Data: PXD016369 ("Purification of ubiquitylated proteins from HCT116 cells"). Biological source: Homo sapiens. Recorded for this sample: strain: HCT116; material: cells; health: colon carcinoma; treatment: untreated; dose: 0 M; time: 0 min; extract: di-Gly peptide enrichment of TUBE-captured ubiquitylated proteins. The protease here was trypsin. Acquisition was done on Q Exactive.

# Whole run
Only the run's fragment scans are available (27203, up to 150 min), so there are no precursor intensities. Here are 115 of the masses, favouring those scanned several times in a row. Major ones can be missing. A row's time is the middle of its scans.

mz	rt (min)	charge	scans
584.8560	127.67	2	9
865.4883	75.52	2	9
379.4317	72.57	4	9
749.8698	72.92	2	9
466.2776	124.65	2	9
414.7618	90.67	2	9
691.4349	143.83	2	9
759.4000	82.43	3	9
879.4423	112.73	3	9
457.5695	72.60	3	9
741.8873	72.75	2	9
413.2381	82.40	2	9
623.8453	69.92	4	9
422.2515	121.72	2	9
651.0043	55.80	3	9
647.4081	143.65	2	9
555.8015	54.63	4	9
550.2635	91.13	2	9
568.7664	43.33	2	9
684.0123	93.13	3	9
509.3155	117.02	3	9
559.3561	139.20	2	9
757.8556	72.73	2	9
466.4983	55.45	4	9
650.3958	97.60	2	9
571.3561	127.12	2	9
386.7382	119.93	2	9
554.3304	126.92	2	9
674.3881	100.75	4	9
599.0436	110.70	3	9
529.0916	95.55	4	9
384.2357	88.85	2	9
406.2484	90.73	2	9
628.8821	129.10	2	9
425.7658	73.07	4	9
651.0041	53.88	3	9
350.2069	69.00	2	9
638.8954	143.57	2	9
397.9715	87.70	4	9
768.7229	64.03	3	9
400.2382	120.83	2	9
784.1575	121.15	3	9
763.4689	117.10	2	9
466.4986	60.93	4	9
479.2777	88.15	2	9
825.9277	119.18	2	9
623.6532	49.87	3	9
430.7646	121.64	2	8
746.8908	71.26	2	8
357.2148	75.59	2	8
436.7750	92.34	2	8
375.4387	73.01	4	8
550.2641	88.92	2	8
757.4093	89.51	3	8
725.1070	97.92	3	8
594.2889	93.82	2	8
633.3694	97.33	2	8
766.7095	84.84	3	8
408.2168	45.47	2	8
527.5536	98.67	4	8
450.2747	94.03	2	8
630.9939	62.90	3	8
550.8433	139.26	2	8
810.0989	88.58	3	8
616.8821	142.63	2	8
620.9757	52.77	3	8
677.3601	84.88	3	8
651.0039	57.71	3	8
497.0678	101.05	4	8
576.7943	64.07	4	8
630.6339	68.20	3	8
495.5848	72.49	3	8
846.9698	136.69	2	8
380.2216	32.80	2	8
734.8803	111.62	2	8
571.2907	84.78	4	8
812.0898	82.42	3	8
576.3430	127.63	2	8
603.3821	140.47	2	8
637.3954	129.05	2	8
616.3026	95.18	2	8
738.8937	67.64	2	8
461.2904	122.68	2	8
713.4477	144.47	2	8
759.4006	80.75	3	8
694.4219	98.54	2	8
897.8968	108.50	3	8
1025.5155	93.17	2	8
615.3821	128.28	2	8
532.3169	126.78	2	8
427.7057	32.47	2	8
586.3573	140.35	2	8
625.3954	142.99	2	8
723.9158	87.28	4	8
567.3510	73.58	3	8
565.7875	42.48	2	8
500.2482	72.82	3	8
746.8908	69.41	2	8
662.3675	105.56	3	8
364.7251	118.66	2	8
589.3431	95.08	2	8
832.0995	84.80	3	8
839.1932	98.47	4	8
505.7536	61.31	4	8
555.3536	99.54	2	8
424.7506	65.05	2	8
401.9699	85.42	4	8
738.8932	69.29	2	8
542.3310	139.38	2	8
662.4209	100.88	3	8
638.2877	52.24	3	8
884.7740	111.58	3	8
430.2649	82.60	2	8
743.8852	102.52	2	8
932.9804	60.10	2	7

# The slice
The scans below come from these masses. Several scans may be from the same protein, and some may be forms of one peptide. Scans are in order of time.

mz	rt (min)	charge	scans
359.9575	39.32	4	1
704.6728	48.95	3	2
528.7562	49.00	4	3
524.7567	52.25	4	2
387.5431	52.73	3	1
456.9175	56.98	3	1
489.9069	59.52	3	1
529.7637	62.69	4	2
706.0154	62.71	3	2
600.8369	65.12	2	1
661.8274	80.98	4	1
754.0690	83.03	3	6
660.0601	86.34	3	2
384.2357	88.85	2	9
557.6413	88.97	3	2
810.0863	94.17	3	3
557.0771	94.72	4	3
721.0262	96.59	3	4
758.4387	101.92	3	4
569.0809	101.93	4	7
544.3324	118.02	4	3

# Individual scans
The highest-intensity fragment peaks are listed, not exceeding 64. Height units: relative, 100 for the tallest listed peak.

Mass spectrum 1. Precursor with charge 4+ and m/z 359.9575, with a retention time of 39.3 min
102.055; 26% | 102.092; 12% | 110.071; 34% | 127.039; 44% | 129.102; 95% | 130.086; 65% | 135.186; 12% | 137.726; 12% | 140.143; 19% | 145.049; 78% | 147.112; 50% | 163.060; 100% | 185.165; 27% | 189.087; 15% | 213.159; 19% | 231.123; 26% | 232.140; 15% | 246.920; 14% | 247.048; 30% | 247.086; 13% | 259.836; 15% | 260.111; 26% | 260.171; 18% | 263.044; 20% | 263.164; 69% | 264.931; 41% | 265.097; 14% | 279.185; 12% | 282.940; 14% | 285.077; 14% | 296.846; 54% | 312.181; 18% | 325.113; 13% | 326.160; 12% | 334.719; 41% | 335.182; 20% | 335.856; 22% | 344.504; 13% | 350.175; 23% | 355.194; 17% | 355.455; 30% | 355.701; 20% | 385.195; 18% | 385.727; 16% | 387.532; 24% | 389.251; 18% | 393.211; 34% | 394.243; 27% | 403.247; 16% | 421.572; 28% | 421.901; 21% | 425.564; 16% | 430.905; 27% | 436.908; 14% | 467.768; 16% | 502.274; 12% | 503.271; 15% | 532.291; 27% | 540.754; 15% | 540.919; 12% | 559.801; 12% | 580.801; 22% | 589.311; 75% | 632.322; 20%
Ions assigned: y_1 = 147.11, y_5 = 632.32, y_6++ = 385.20, b_5++ = 334.72, b_6++ = 403.25, b_7++ = 467.77, b_7+++ = 312.18, b_8++ = 532.29, b_8+++ = 355.19, b_9++ = 589.31, b_9+++ = 393.21, b_10+++ = 430.91, y_1-H2O = 129.10, y_1-NH3 = 130.09, b_6-H2O++ = 394.24, b_9-NH3++ = 580.80, p-H2O++++ = 355.46, p-NH3++++ = 355.70, Imm-E = 102.06, Imm-H = 110.07
Rank 1: RRLNKHEENLK
Match confidence: 0.98
Alternative assignments: nothing close
From: Large ribosomal subunit protein uL29 (RPL35, P42766)

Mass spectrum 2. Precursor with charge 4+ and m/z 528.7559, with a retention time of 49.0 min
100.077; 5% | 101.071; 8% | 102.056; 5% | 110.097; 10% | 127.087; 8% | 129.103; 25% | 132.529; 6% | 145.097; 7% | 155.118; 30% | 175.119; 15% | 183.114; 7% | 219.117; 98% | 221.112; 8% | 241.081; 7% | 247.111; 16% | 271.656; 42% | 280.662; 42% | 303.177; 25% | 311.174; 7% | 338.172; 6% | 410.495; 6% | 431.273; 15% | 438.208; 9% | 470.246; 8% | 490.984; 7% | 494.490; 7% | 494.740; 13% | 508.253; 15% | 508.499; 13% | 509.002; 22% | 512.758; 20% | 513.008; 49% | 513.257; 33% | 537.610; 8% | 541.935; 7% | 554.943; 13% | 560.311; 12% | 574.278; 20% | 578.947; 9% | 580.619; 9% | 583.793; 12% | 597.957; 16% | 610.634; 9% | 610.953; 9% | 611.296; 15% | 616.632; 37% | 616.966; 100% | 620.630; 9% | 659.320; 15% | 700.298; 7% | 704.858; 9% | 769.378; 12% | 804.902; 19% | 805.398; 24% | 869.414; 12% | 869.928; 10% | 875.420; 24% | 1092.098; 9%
Ions assigned: y_1 = 175.12, y_2 = 303.18, y_3 = 431.27, y_4 = 560.31, y_4++ = 280.66, y_5++ = 338.17, y_7 = 875.42, y_7++ = 438.21, y_9++ = 583.79, y_10++ = 704.86, y_10+++ = 470.25, y_11++ = 769.38, y_11+++ = 513.26, y_12++ = 804.90, y_13++ = 869.41, b_2 = 247.11, y_4-H2O++ = 271.66, b_2-CH4SO = 183.11, a_2 = 219.12, p-CH4SO++++ = 512.76, Imm-Q = 101.07, Imm-E = 102.06, p-CH4SO++++ isotope = 513.01, y_12++ isotope = 805.40
Rank 1: M(+15.99)VQEAEK(+114.04)YKAEDEKQR
Match confidence: 0.98
Alternative assignments: nothing close
From: Heat shock cognate 71 kDa protein (HSPA8, P11142)

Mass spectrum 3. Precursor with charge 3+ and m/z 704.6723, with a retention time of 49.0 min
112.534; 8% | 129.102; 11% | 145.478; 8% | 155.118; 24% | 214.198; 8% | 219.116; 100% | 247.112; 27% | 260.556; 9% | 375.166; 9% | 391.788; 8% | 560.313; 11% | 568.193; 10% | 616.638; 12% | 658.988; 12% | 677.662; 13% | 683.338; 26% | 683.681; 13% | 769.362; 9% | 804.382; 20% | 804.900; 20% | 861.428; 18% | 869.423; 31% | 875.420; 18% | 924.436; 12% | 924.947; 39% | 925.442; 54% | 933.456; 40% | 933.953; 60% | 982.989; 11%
Same neutral mass as scan 2, in a different charge state and at about the same time. A modification may sit on another residue here, which would move the fragments between the two sites. Shared peaks include scan 2's b_2, y_4, y_7, y_12++ and y_13++.
Ions assigned: y_4 = 560.31, y_6 = 804.38, y_7 = 875.42, y_12++ = 804.90, y_13++ = 869.42, y_14++ = 933.46, y_15++ = 982.99, b_2 = 247.11, b_3 = 375.17, y_14-H2O++ = 924.44, y_14-NH3++ = 924.95, a_2 = 219.12, p-CH4SO+++ = 683.34, y_14-NH3++ isotope = 925.44, y_14++ isotope = 933.95
Rank 1: M(+15.99)VQEAEKYK(+114.04)AEDEKQR
Match confidence: 0.55
Alternative assignments: M(+15.99)VQEAEK(+114.04)YKAEDEKQR [0.30]
From: Heat shock cognate 71 kDa protein (HSPA8, P11142)

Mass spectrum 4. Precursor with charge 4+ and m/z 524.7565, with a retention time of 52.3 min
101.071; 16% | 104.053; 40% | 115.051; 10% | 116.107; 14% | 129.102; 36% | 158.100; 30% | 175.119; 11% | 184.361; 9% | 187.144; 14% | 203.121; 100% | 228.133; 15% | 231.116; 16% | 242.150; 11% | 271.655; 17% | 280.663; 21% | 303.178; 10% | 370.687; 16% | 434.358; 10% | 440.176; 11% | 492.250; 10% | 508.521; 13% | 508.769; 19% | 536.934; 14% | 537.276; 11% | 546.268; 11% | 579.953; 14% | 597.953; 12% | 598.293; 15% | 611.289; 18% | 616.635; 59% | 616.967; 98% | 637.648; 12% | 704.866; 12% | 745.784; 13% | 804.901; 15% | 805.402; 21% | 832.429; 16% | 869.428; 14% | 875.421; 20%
Relative to scan 2, this peptide measures about 16.00 Da lighter. Shared peaks include that scan's y_1, y_2, y_4++, y_7, y_10++, y_12++ and y_13++. Moved by the same mass: that scan's b_2 to 231.12.
Ions assigned: y_1 = 175.12, y_2 = 303.18, y_4++ = 280.66, y_7 = 875.42, y_10++ = 704.87, y_12++ = 804.90, y_12+++ = 536.93, y_13++ = 869.43, y_13+++ = 579.95, b_2 = 231.12, b_9++ = 611.29, y_4-H2O++ = 271.66, a_2 = 203.12, int YKAE = 492.25, Imm-Q = 101.07, Imm-M = 104.05, y_12++ isotope = 805.40
Rank 1: MVQEAEK(+114.04)YKAEDEKQR
Match confidence: 0.70
Alternative assignments: MVQEAEKYK(+114.04)AEDEKQR [0.25]
From: Heat shock cognate 71 kDa protein (HSPA8, P11142)

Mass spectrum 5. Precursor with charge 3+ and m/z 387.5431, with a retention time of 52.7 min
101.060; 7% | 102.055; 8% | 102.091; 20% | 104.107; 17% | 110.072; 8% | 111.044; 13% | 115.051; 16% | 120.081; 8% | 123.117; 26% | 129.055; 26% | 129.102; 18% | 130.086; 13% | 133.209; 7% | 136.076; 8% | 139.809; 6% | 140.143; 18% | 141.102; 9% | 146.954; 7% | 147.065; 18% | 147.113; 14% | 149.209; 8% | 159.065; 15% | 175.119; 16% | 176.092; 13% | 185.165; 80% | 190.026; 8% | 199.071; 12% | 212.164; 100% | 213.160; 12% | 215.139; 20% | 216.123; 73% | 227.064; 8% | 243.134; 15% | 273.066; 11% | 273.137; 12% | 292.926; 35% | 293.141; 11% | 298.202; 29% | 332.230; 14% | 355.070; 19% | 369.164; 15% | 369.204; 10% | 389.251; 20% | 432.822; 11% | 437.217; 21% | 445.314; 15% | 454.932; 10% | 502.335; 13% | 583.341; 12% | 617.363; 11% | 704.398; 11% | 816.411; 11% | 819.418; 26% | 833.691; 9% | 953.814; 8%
Ions assigned: y_1 = 147.11, y_2 = 389.25, y_3 = 502.34, y_4 = 617.36, y_5 = 704.40, y_6 = 819.42, b_2 = 213.16, y_1-H2O = 129.10, y_1-NH3 = 130.09, a_2 = 185.17, Imm-E = 102.06
Rank 1: VLEDSDLK(+114.04)K
Match confidence: 0.99
Alternative assignments: nothing close
From: Endoplasmic reticulum chaperone BiP (HSPA5, P11021)

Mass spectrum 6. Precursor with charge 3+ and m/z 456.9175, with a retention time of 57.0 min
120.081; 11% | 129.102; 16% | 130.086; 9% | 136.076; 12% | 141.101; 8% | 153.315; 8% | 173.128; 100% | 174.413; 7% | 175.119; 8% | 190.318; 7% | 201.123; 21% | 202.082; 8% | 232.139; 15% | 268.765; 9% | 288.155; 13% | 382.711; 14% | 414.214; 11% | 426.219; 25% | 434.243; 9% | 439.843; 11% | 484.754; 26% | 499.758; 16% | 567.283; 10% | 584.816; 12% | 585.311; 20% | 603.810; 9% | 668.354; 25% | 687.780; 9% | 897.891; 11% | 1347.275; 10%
Ions assigned: y_1 = 175.12, y_2 = 232.14, y_4 = 426.22, y_5 = 668.35, y_8++ = 484.75, y_10++ = 584.82, b_2 = 201.12, b_3 = 288.16, a_2 = 173.13, int SN = 202.08
Rank 1: SLSLSNVK(+114.04)GHGR
Match confidence: 0.99
Alternative assignments: nothing close
From: Trinucleotide repeat-containing gene 18 protein (TNRC18, O15417)

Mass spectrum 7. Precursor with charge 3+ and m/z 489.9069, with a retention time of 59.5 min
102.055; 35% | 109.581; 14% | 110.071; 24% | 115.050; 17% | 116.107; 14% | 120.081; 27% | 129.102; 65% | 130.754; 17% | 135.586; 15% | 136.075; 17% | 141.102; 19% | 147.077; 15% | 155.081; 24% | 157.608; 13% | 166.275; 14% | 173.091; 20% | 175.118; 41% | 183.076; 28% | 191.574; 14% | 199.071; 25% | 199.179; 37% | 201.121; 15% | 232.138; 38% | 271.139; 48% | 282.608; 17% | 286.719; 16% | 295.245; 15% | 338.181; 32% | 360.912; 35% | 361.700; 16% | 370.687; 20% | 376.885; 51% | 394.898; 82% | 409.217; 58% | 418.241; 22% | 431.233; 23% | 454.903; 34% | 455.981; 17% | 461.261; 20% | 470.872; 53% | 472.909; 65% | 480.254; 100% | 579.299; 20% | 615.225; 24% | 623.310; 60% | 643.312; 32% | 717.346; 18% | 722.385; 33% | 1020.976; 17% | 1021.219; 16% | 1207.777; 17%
Ions assigned: y_1 = 175.12, y_2 = 338.18, y_3 = 409.22, y_4 = 480.25, y_5 = 722.39, y_5++ = 361.70, y_6++ = 418.24, b_2-H2O = 183.08, b_6-H2O = 615.23, a_1 = 102.06, a_2 = 173.09, Imm-Y = 136.08
Rank 1: EASSEELK(+114.04)AAYR
Match confidence: 0.99
Alternative assignments: nothing close
From: DnaJ homolog subfamily C member 11 (DNAJC11, Q9NVH1)

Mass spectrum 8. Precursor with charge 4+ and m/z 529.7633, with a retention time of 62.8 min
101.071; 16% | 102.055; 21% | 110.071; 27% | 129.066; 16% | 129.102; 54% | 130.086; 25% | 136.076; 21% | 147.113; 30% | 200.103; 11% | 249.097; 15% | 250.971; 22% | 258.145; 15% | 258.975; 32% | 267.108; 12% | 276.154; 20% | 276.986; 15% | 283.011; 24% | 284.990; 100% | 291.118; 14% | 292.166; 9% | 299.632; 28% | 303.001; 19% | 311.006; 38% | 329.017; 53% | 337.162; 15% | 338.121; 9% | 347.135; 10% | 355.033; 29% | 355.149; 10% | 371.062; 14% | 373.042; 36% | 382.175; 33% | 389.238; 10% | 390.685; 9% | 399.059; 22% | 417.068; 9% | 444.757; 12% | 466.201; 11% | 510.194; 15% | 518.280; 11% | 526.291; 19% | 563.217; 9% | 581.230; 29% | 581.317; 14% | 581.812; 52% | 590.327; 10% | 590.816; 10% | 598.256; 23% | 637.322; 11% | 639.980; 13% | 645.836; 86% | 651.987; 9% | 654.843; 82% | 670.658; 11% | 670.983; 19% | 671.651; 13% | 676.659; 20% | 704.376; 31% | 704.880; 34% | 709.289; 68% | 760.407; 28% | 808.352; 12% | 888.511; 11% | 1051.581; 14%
Ions assigned: y_1 = 147.11, y_2 = 276.15, y_3 = 389.24, y_4 = 518.28, y_6 = 888.51, y_6++ = 444.76, y_7 = 1051.58, y_7++ = 526.29, y_8++ = 590.33, y_9++ = 654.84, y_10++ = 704.38, b_2 = 200.10, b_3 = 337.16, b_4 = 466.20, b_5 = 581.23, b_5++ = 291.12, b_6 = 709.29, b_6++ = 355.15, b_7 = 808.35, y_1-H2O = 129.10, y_1-NH3 = 130.09, y_2-H2O = 258.15, y_8-H2O++ = 581.32, y_8-NH3++ = 581.81, y_9-H2O++ = 645.84, b_5-H2O = 563.22, int HE-H2O = 249.10, int HE = 267.11, int YK = 292.17, int QHED = 510.19, Imm-Q = 101.07, Imm-E = 102.06, Imm-H = 110.07, Imm-Y = 136.08, y_10++ isotope = 704.88
Rank 1: AQHEDQVEQYKK(+114.04)ELEK
Match confidence: 0.85
Alternative assignments: AQHEDQVEQYK(+114.04)KELEK [0.15]
From: Prelamin-A/C (LMNA, P02545)

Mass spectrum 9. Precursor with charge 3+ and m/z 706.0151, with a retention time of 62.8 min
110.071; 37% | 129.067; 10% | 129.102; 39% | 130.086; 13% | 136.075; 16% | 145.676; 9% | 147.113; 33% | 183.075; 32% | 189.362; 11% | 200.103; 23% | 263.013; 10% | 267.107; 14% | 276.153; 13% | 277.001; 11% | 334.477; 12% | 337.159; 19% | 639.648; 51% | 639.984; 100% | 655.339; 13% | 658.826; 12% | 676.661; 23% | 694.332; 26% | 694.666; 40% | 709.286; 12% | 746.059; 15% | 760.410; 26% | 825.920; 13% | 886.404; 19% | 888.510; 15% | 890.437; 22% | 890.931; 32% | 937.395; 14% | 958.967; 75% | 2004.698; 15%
Same neutral mass as scan 8, at another charge and at about the same time. Shared peaks include scan 8's b_2, b_3, b_6, y_1, y_2 and y_6.
Ions assigned: y_1 = 147.11, y_2 = 276.15, y_5 = 760.41, y_6 = 888.51, y_12++ = 825.92, y_13++ = 890.44, y_14++ = 958.97, y_14+++ = 639.65, b_2 = 200.10, b_3 = 337.16, b_6 = 709.29, b_8 = 937.40, y_1-H2O = 129.10, y_1-NH3 = 130.09, b_2-NH3 = 183.08, int HE = 267.11, Imm-H = 110.07, Imm-Y = 136.08, y_14+++ isotope = 639.98, y_13++ isotope = 890.93
Rank 1: AQHEDQVEQYKK(+114.04)ELEK
Match confidence: 0.95
Alternative assignments: nothing close
From: Prelamin-A/C (LMNA, P02545)

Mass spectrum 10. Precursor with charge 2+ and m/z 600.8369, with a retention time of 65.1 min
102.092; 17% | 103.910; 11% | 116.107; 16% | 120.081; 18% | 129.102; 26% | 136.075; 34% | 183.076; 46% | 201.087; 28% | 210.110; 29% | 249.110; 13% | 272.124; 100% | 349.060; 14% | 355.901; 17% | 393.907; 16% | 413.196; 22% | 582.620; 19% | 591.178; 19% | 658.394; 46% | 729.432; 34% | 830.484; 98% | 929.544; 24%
Ions assigned: y_5 = 658.39, y_6 = 729.43, y_7 = 830.48, y_8 = 929.54, b_2 = 201.09, b_3 = 272.12, b_2-H2O = 183.08
Rank 1: (+42.01)-SAAVTAGK(+114.04)LAR
Match confidence: 0.99
Alternative assignments: nothing close
From: Serine/threonine-protein kinase PLK1 (PLK1, P53350)

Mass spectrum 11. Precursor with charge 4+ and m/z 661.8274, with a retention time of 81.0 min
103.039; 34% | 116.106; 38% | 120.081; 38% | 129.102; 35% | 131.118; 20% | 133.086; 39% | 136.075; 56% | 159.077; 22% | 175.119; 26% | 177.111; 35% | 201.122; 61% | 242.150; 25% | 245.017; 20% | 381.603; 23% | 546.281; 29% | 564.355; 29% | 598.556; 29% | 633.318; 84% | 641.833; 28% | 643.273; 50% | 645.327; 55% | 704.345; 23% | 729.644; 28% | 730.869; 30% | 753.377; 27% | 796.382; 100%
Ions assigned: y_1 = 175.12, y_4 = 546.28, y_5 = 633.32, y_6 = 796.38, b_2 = 242.15, Imm-F = 120.08, Imm-Y = 136.08
Rank 1: LQTM(+15.99)K(+114.04)EELDFQKNIYSEELR
Match confidence: 0.45
Alternative assignments: LQTM(+15.99)KEELDFQK(+114.04)NIYSEELR [0.40]
From: Prelamin-A/C (LMNA, P02545)

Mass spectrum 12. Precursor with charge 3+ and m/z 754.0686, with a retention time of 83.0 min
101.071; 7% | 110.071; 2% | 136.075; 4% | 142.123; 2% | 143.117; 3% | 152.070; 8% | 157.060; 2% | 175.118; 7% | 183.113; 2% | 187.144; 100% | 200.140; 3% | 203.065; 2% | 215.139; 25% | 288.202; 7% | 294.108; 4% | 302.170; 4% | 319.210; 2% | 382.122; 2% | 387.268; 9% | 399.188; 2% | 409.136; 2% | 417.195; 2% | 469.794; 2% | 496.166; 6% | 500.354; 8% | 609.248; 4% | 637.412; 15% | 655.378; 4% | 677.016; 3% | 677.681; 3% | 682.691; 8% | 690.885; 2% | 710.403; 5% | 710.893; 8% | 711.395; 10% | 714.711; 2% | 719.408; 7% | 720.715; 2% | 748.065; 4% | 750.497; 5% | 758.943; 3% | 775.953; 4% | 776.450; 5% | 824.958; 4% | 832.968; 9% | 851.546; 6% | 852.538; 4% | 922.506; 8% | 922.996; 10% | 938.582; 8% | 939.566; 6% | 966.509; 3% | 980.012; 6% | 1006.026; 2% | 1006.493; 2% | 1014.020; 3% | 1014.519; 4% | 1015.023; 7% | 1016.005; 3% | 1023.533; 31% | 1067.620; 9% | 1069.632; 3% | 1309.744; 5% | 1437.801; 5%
Ions assigned: no ion series assigned
Rank 1: no confident match

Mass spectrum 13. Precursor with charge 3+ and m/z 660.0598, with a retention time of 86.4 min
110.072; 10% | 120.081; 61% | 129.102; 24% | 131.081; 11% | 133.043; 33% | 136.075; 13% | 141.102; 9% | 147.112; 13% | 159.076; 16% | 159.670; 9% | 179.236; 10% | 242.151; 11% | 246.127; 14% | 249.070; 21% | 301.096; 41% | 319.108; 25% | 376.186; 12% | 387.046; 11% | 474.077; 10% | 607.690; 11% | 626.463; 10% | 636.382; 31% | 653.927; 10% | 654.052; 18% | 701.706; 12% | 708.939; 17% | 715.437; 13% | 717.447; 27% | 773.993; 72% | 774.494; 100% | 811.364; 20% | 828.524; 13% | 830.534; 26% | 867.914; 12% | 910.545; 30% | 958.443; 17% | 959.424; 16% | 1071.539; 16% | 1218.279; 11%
Ions assigned: y_1 = 147.11, y_6 = 715.44, y_7 = 828.52, y_12++ = 717.45, y_13++ = 773.99, y_14++ = 830.53, y_15++ = 910.55, y_16+++ = 636.38, b_2 = 159.08, b_3 = 319.11, y_1-H2O = 129.10, y_12-NH3++ = 708.94, b_3-H2O = 301.10, a_2 = 131.08, p-H2O+++ = 654.05, Imm-H = 110.07, Imm-C(cam) = 133.04, y_13++ isotope = 774.49
Rank 1: ASC(+57.02)ILQLVKHIQKLQAK
Match confidence: 0.90
Alternative assignments: nothing close
From: AP-3 complex subunit delta-1 (AP3D1, O14617)

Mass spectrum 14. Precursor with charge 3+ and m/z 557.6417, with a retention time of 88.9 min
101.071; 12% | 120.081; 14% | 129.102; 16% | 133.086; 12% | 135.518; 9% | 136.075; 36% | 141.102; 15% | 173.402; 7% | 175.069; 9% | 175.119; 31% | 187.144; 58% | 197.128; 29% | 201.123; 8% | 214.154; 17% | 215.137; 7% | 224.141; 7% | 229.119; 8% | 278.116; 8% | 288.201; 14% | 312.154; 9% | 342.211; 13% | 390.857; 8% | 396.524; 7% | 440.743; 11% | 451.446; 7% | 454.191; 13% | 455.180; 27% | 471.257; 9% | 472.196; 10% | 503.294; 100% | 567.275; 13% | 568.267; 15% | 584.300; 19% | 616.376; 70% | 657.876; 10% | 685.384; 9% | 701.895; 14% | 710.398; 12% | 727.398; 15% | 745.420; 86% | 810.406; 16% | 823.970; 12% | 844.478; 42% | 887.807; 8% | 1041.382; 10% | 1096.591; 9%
Ions assigned: y_1 = 175.12, y_2 = 288.20, y_4 = 503.29, y_5 = 616.38, y_6 = 745.42, y_7 = 844.48, y_10++ = 657.88, b_4 = 472.20, y_6-H2O = 727.40, b_2-H2O = 224.14, b_4-H2O = 454.19, b_4-NH3 = 455.18, b_5-H2O = 567.28, b_5-NH3 = 568.27, b_6-NH3 = 810.41, a_1 = 101.07, a_2 = 214.15, int LS = 201.12, int LD = 229.12, int K(+114.04)V = 342.21, int DLK(+114.04) = 471.26
Rank 1: QLDDLK(+114.04)VELSQLR
Match confidence: 0.99
Alternative assignments: nothing close
From: Large ribosomal subunit protein uL29 (RPL35, P42766)

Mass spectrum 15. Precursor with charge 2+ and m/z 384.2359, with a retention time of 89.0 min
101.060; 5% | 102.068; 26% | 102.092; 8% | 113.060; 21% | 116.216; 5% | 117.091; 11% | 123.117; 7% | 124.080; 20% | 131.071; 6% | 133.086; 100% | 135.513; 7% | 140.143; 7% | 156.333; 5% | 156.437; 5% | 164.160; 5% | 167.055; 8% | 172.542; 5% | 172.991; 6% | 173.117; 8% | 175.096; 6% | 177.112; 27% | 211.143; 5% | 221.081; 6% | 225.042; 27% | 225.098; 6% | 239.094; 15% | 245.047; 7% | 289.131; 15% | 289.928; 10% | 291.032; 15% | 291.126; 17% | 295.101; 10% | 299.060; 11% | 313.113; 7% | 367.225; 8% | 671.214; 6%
Ions assigned: no ion series assigned
Rank 1: no confident match

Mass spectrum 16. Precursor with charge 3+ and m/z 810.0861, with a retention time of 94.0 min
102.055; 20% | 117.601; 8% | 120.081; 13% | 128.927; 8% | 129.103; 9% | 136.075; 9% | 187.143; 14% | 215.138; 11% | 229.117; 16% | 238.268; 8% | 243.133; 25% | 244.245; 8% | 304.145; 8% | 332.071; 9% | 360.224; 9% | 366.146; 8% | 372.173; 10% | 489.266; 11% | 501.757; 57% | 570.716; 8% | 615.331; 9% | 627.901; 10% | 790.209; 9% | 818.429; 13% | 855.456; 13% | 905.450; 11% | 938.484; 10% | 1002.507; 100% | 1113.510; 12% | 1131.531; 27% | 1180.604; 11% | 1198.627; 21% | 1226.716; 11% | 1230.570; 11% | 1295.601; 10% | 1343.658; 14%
Ions assigned: b_9 = 905.45, b_10 = 1002.51, b_10++ = 501.76, b_11 = 1131.53, Imm-F = 120.08
Rank 1: KFDEGVASAPEVVDM(+15.99)QKRLHR
Match confidence: 0.60
Alternative assignments: other [0.40]
From: Activating signal cointegrator 1 complex subunit 2 (ASCC2, Q9H1I8), if the peptide is right

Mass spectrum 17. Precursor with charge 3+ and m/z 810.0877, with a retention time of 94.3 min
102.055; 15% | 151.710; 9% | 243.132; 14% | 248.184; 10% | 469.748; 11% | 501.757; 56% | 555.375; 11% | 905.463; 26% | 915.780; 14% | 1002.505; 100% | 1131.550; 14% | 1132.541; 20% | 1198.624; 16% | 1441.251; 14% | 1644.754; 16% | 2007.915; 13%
Ions assigned: y_9 = 1198.62, b_10 = 1002.51, b_10++ = 501.76, b_11 = 1131.55, Imm-E = 102.06
Rank 1: KFDEGVASAPEVVDM(+15.99)QKRLHR
Match confidence: 0.40
Alternative assignments: other [0.60]
From: Activating signal cointegrator 1 complex subunit 2 (ASCC2, Q9H1I8), if the peptide is right

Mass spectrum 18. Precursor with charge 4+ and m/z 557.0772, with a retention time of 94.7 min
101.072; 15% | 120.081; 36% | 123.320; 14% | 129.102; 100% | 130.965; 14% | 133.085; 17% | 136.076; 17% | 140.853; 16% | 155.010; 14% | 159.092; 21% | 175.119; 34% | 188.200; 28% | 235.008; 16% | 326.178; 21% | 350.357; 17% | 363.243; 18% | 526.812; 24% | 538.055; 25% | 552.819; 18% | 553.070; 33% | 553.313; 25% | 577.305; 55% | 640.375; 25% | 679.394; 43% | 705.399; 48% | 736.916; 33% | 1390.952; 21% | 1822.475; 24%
Ions assigned: y_1 = 175.12, y_5 = 577.31, y_6 = 705.40, y_12++ = 679.39, y_13++ = 736.92, b_9++ = 526.81, b_11++ = 640.38, y_3-NH3 = 326.18, p-NH3++++ = 552.82, Imm-Q = 101.07, Imm-F = 120.08, p-NH3++++ isotope = 553.07
Rank 1: KLRQNLDALLNQLKSFPAR
Match confidence: 0.90
Alternative assignments: nothing close
From: Cytoplasmic dynein 1 heavy chain 1 (DYNC1H1, Q14204)

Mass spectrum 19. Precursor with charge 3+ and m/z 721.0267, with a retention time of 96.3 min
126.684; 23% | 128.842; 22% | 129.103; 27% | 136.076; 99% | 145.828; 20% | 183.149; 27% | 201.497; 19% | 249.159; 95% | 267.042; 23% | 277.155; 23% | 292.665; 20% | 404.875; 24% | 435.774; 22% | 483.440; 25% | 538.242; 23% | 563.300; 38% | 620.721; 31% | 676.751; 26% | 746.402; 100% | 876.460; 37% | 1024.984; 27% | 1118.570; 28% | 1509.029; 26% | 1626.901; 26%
Ions assigned: y_4 = 563.30, y_7 = 876.46, y_11++ = 746.40, b_2 = 277.16, a_2 = 249.16, Imm-Y = 136.08
Rank 1: IYDYDPLYK(+114.04)EALQM(+15.99)LR
Match confidence: 0.90
Alternative assignments: nothing close
From: DNA dC->dU-editing enzyme APOBEC-3A (APOBEC3A, P31941) (or a close relative)

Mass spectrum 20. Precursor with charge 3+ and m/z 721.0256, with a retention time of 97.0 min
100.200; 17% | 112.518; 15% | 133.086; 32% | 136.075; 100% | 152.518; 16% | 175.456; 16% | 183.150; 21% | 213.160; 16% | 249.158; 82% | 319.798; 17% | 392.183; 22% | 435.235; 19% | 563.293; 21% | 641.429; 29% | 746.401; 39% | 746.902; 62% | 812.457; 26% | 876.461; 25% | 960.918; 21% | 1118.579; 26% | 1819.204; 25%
The same precursor as scan 19. Shared peaks include scan 19's y_4, y_7 and y_11++.
Ions assigned: y_3 = 435.24, y_4 = 563.29, y_7 = 876.46, y_8 = 1118.58, y_11++ = 746.40, b_3 = 392.18, y_7-CH4SO = 812.46, a_2 = 249.16, Imm-Y = 136.08, y_11++ isotope = 746.90
Rank 1: IYDYDPLYK(+114.04)EALQM(+15.99)LR
Match confidence: 0.90
Alternative assignments: nothing close
From: DNA dC->dU-editing enzyme APOBEC-3A (APOBEC3A, P31941) (or a close relative)

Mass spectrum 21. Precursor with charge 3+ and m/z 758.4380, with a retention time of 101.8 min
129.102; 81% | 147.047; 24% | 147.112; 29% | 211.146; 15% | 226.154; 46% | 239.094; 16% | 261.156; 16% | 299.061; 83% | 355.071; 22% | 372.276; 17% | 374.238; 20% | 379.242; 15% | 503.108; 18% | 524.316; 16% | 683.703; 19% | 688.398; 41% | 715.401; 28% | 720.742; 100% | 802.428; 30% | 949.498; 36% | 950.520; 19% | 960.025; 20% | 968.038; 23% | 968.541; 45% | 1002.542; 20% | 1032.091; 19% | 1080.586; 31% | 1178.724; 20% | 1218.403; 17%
Ions assigned: y_1 = 147.11, y_2 = 261.16, y_3 = 374.24, y_6 = 688.40, y_7 = 802.43, y_8 = 949.50, y_16++ = 968.04, y_17++ = 1032.09, y_18+++ = 720.74, b_2 = 211.15, b_16++ = 950.52, y_1-H2O = 129.10, y_16++ isotope = 968.54
Rank 1: IPKIQKLLQDFFNGKELNK
Match confidence: 0.90
Alternative assignments: nothing close
From: Heat shock cognate 71 kDa protein (HSPA8, P11142) (or a close relative)

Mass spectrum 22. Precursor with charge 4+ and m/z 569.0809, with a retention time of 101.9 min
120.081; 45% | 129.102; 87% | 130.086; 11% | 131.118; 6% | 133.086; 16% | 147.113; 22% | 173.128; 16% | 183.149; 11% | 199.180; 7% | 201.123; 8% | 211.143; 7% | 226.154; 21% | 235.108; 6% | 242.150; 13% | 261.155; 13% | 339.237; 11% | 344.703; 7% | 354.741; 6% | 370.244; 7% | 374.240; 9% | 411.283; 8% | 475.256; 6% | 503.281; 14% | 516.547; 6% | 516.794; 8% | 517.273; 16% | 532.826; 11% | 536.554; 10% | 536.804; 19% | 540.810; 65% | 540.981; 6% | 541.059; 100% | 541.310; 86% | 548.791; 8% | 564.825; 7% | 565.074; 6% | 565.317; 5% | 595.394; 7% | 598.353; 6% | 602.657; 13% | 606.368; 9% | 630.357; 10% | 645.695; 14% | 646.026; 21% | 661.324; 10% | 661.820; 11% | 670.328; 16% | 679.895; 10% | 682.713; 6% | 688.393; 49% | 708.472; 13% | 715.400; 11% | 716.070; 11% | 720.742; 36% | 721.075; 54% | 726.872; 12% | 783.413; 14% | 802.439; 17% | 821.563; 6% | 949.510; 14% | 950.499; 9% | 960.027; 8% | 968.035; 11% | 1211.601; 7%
The same neutral mass as scan 21, in a different charge state and at about the same time. Recurring here: that scan's y_1, y_2, y_3, y_6, y_7, y_8, y_16++ and y_18+++.
Ions assigned: y_1 = 147.11, y_2 = 261.16, y_3 = 374.24, y_4 = 503.28, y_6 = 688.39, y_6++ = 344.70, y_7 = 802.44, y_8 = 949.51, y_8++ = 475.26, y_9++ = 548.79, y_10 = 1211.60, y_11++ = 670.33, y_12++ = 726.87, y_13++ = 783.41, y_14+++ = 565.32, y_16++ = 968.04, y_16+++ = 645.70, y_17++++ = 516.55, y_18+++ = 720.74, y_18++++ = 540.81, b_2 = 211.14, b_3 = 339.24, b_6 = 708.47, b_6++ = 354.74, b_7 = 821.56, b_7++ = 411.28, y_1-H2O = 129.10, y_1-NH3 = 130.09, y_11-H2O++ = 661.32, y_11-NH3++ = 661.82, a_2 = 183.15, p-NH3++++ = 564.83, int KIQ = 370.24, int PKIQK = 595.39, Imm-F = 120.08, y_17++++ isotope = 516.79, y_18++++ isotope = 541.06, y_18++++ 2nd isotope = 541.31, p-NH3++++ isotope = 565.07, y_16+++ isotope = 646.03, y_18+++ isotope = 721.08
Rank 1: IPKIQKLLQDFFNGKELNK
Match confidence: 0.99
Alternative assignments: nothing close
From: Heat shock cognate 71 kDa protein (HSPA8, P11142) (or a close relative)

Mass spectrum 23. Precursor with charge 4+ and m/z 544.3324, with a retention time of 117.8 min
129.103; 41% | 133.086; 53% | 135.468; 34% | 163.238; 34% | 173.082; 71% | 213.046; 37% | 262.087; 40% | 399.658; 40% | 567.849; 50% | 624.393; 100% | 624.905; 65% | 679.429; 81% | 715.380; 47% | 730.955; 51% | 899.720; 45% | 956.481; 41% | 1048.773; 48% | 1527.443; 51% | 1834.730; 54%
Ions assigned: y_6 = 679.43, y_10++ = 567.85, y_11++ = 624.39, b_2 = 262.09, b_6 = 715.38, y_1-H2O = 129.10
Rank 1: TC(+57.02)NLILIVLDVLKPLGHKK
Match confidence: 0.90
Alternative assignments: nothing close
From: Developmentally-regulated GTP-binding protein 1 (DRG1, Q9Y295)

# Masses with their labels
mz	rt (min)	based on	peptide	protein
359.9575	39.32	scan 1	RRLNKHEENLK	RPL35
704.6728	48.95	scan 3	M(+15.99)VQEAEKYK(+114.04)AEDEKQR (site uncertain)	HSPA8
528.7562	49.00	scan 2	M(+15.99)VQEAEK(+114.04)YKAEDEKQR	HSPA8
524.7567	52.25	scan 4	MVQEAEK(+114.04)YKAEDEKQR (site uncertain)	HSPA8
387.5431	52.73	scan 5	VLEDSDLK(+114.04)K	HSPA5
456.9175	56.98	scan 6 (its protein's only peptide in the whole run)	SLSLSNVK(+114.04)GHGR	TNRC18 (rests on one peptide)
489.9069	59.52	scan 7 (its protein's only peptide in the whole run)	EASSEELK(+114.04)AAYR	DNAJC11 (rests on one peptide)
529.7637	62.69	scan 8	AQHEDQVEQYKK(+114.04)ELEK (site uncertain)	LMNA
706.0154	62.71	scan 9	AQHEDQVEQYKK(+114.04)ELEK	LMNA
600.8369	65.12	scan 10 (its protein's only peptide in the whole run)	(+42.01)-SAAVTAGK(+114.04)LAR	PLK1 (rests on one peptide)
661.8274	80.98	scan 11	LQTM(+15.99)K(+114.04)EELDFQKNIYSEELR (site uncertain)	LMNA
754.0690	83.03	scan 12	not assigned	-
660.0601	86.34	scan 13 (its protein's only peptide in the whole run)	ASC(+57.02)ILQLVKHIQKLQAK	AP3D1 (rests on one peptide)
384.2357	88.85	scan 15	likely an ethoxylated polymer, one of a series with steps of C2H4O	-
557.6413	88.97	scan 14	QLDDLK(+114.04)VELSQLR	RPL35
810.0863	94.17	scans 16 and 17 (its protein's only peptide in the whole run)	KFDEGVASAPEVVDM(+15.99)QKRLHR (uncertain)	ASCC2, if the peptide is right (rests on one peptide)
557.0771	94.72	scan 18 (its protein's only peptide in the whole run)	KLRQNLDALLNQLKSFPAR	DYNC1H1 (rests on one peptide)
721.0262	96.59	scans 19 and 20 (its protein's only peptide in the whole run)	IYDYDPLYK(+114.04)EALQM(+15.99)LR	APOBEC3A (or a close relative) (rests on one peptide)
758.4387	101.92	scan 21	IPKIQKLLQDFFNGKELNK	HSPA8 (or a close relative)
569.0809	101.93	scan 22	IPKIQKLLQDFFNGKELNK	HSPA8 (or a close relative)
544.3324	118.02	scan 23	TC(+57.02)NLILIVLDVLKPLGHKK	DRG1

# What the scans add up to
- Scans 1 and 14: 2 peptides of Large ribosomal subunit protein uL29 (RPL35, P42766). These scans cover residues 20-32 and 93-103 of its 123 residues.
- Scans 2, 3, 4, 21 and 22: 2 peptides of Heat shock cognate 71 kDa protein (HSPA8, P11142). These scans cover residues 343-361 and 518-533 of its 646 residues. 1 of the peptides could also come from a close relative.
- Scans 8, 9 and 11: 2 peptides of Prelamin-A/C (LMNA, P02545). These scans cover residues 197-216 and 250-265 of its 664 residues.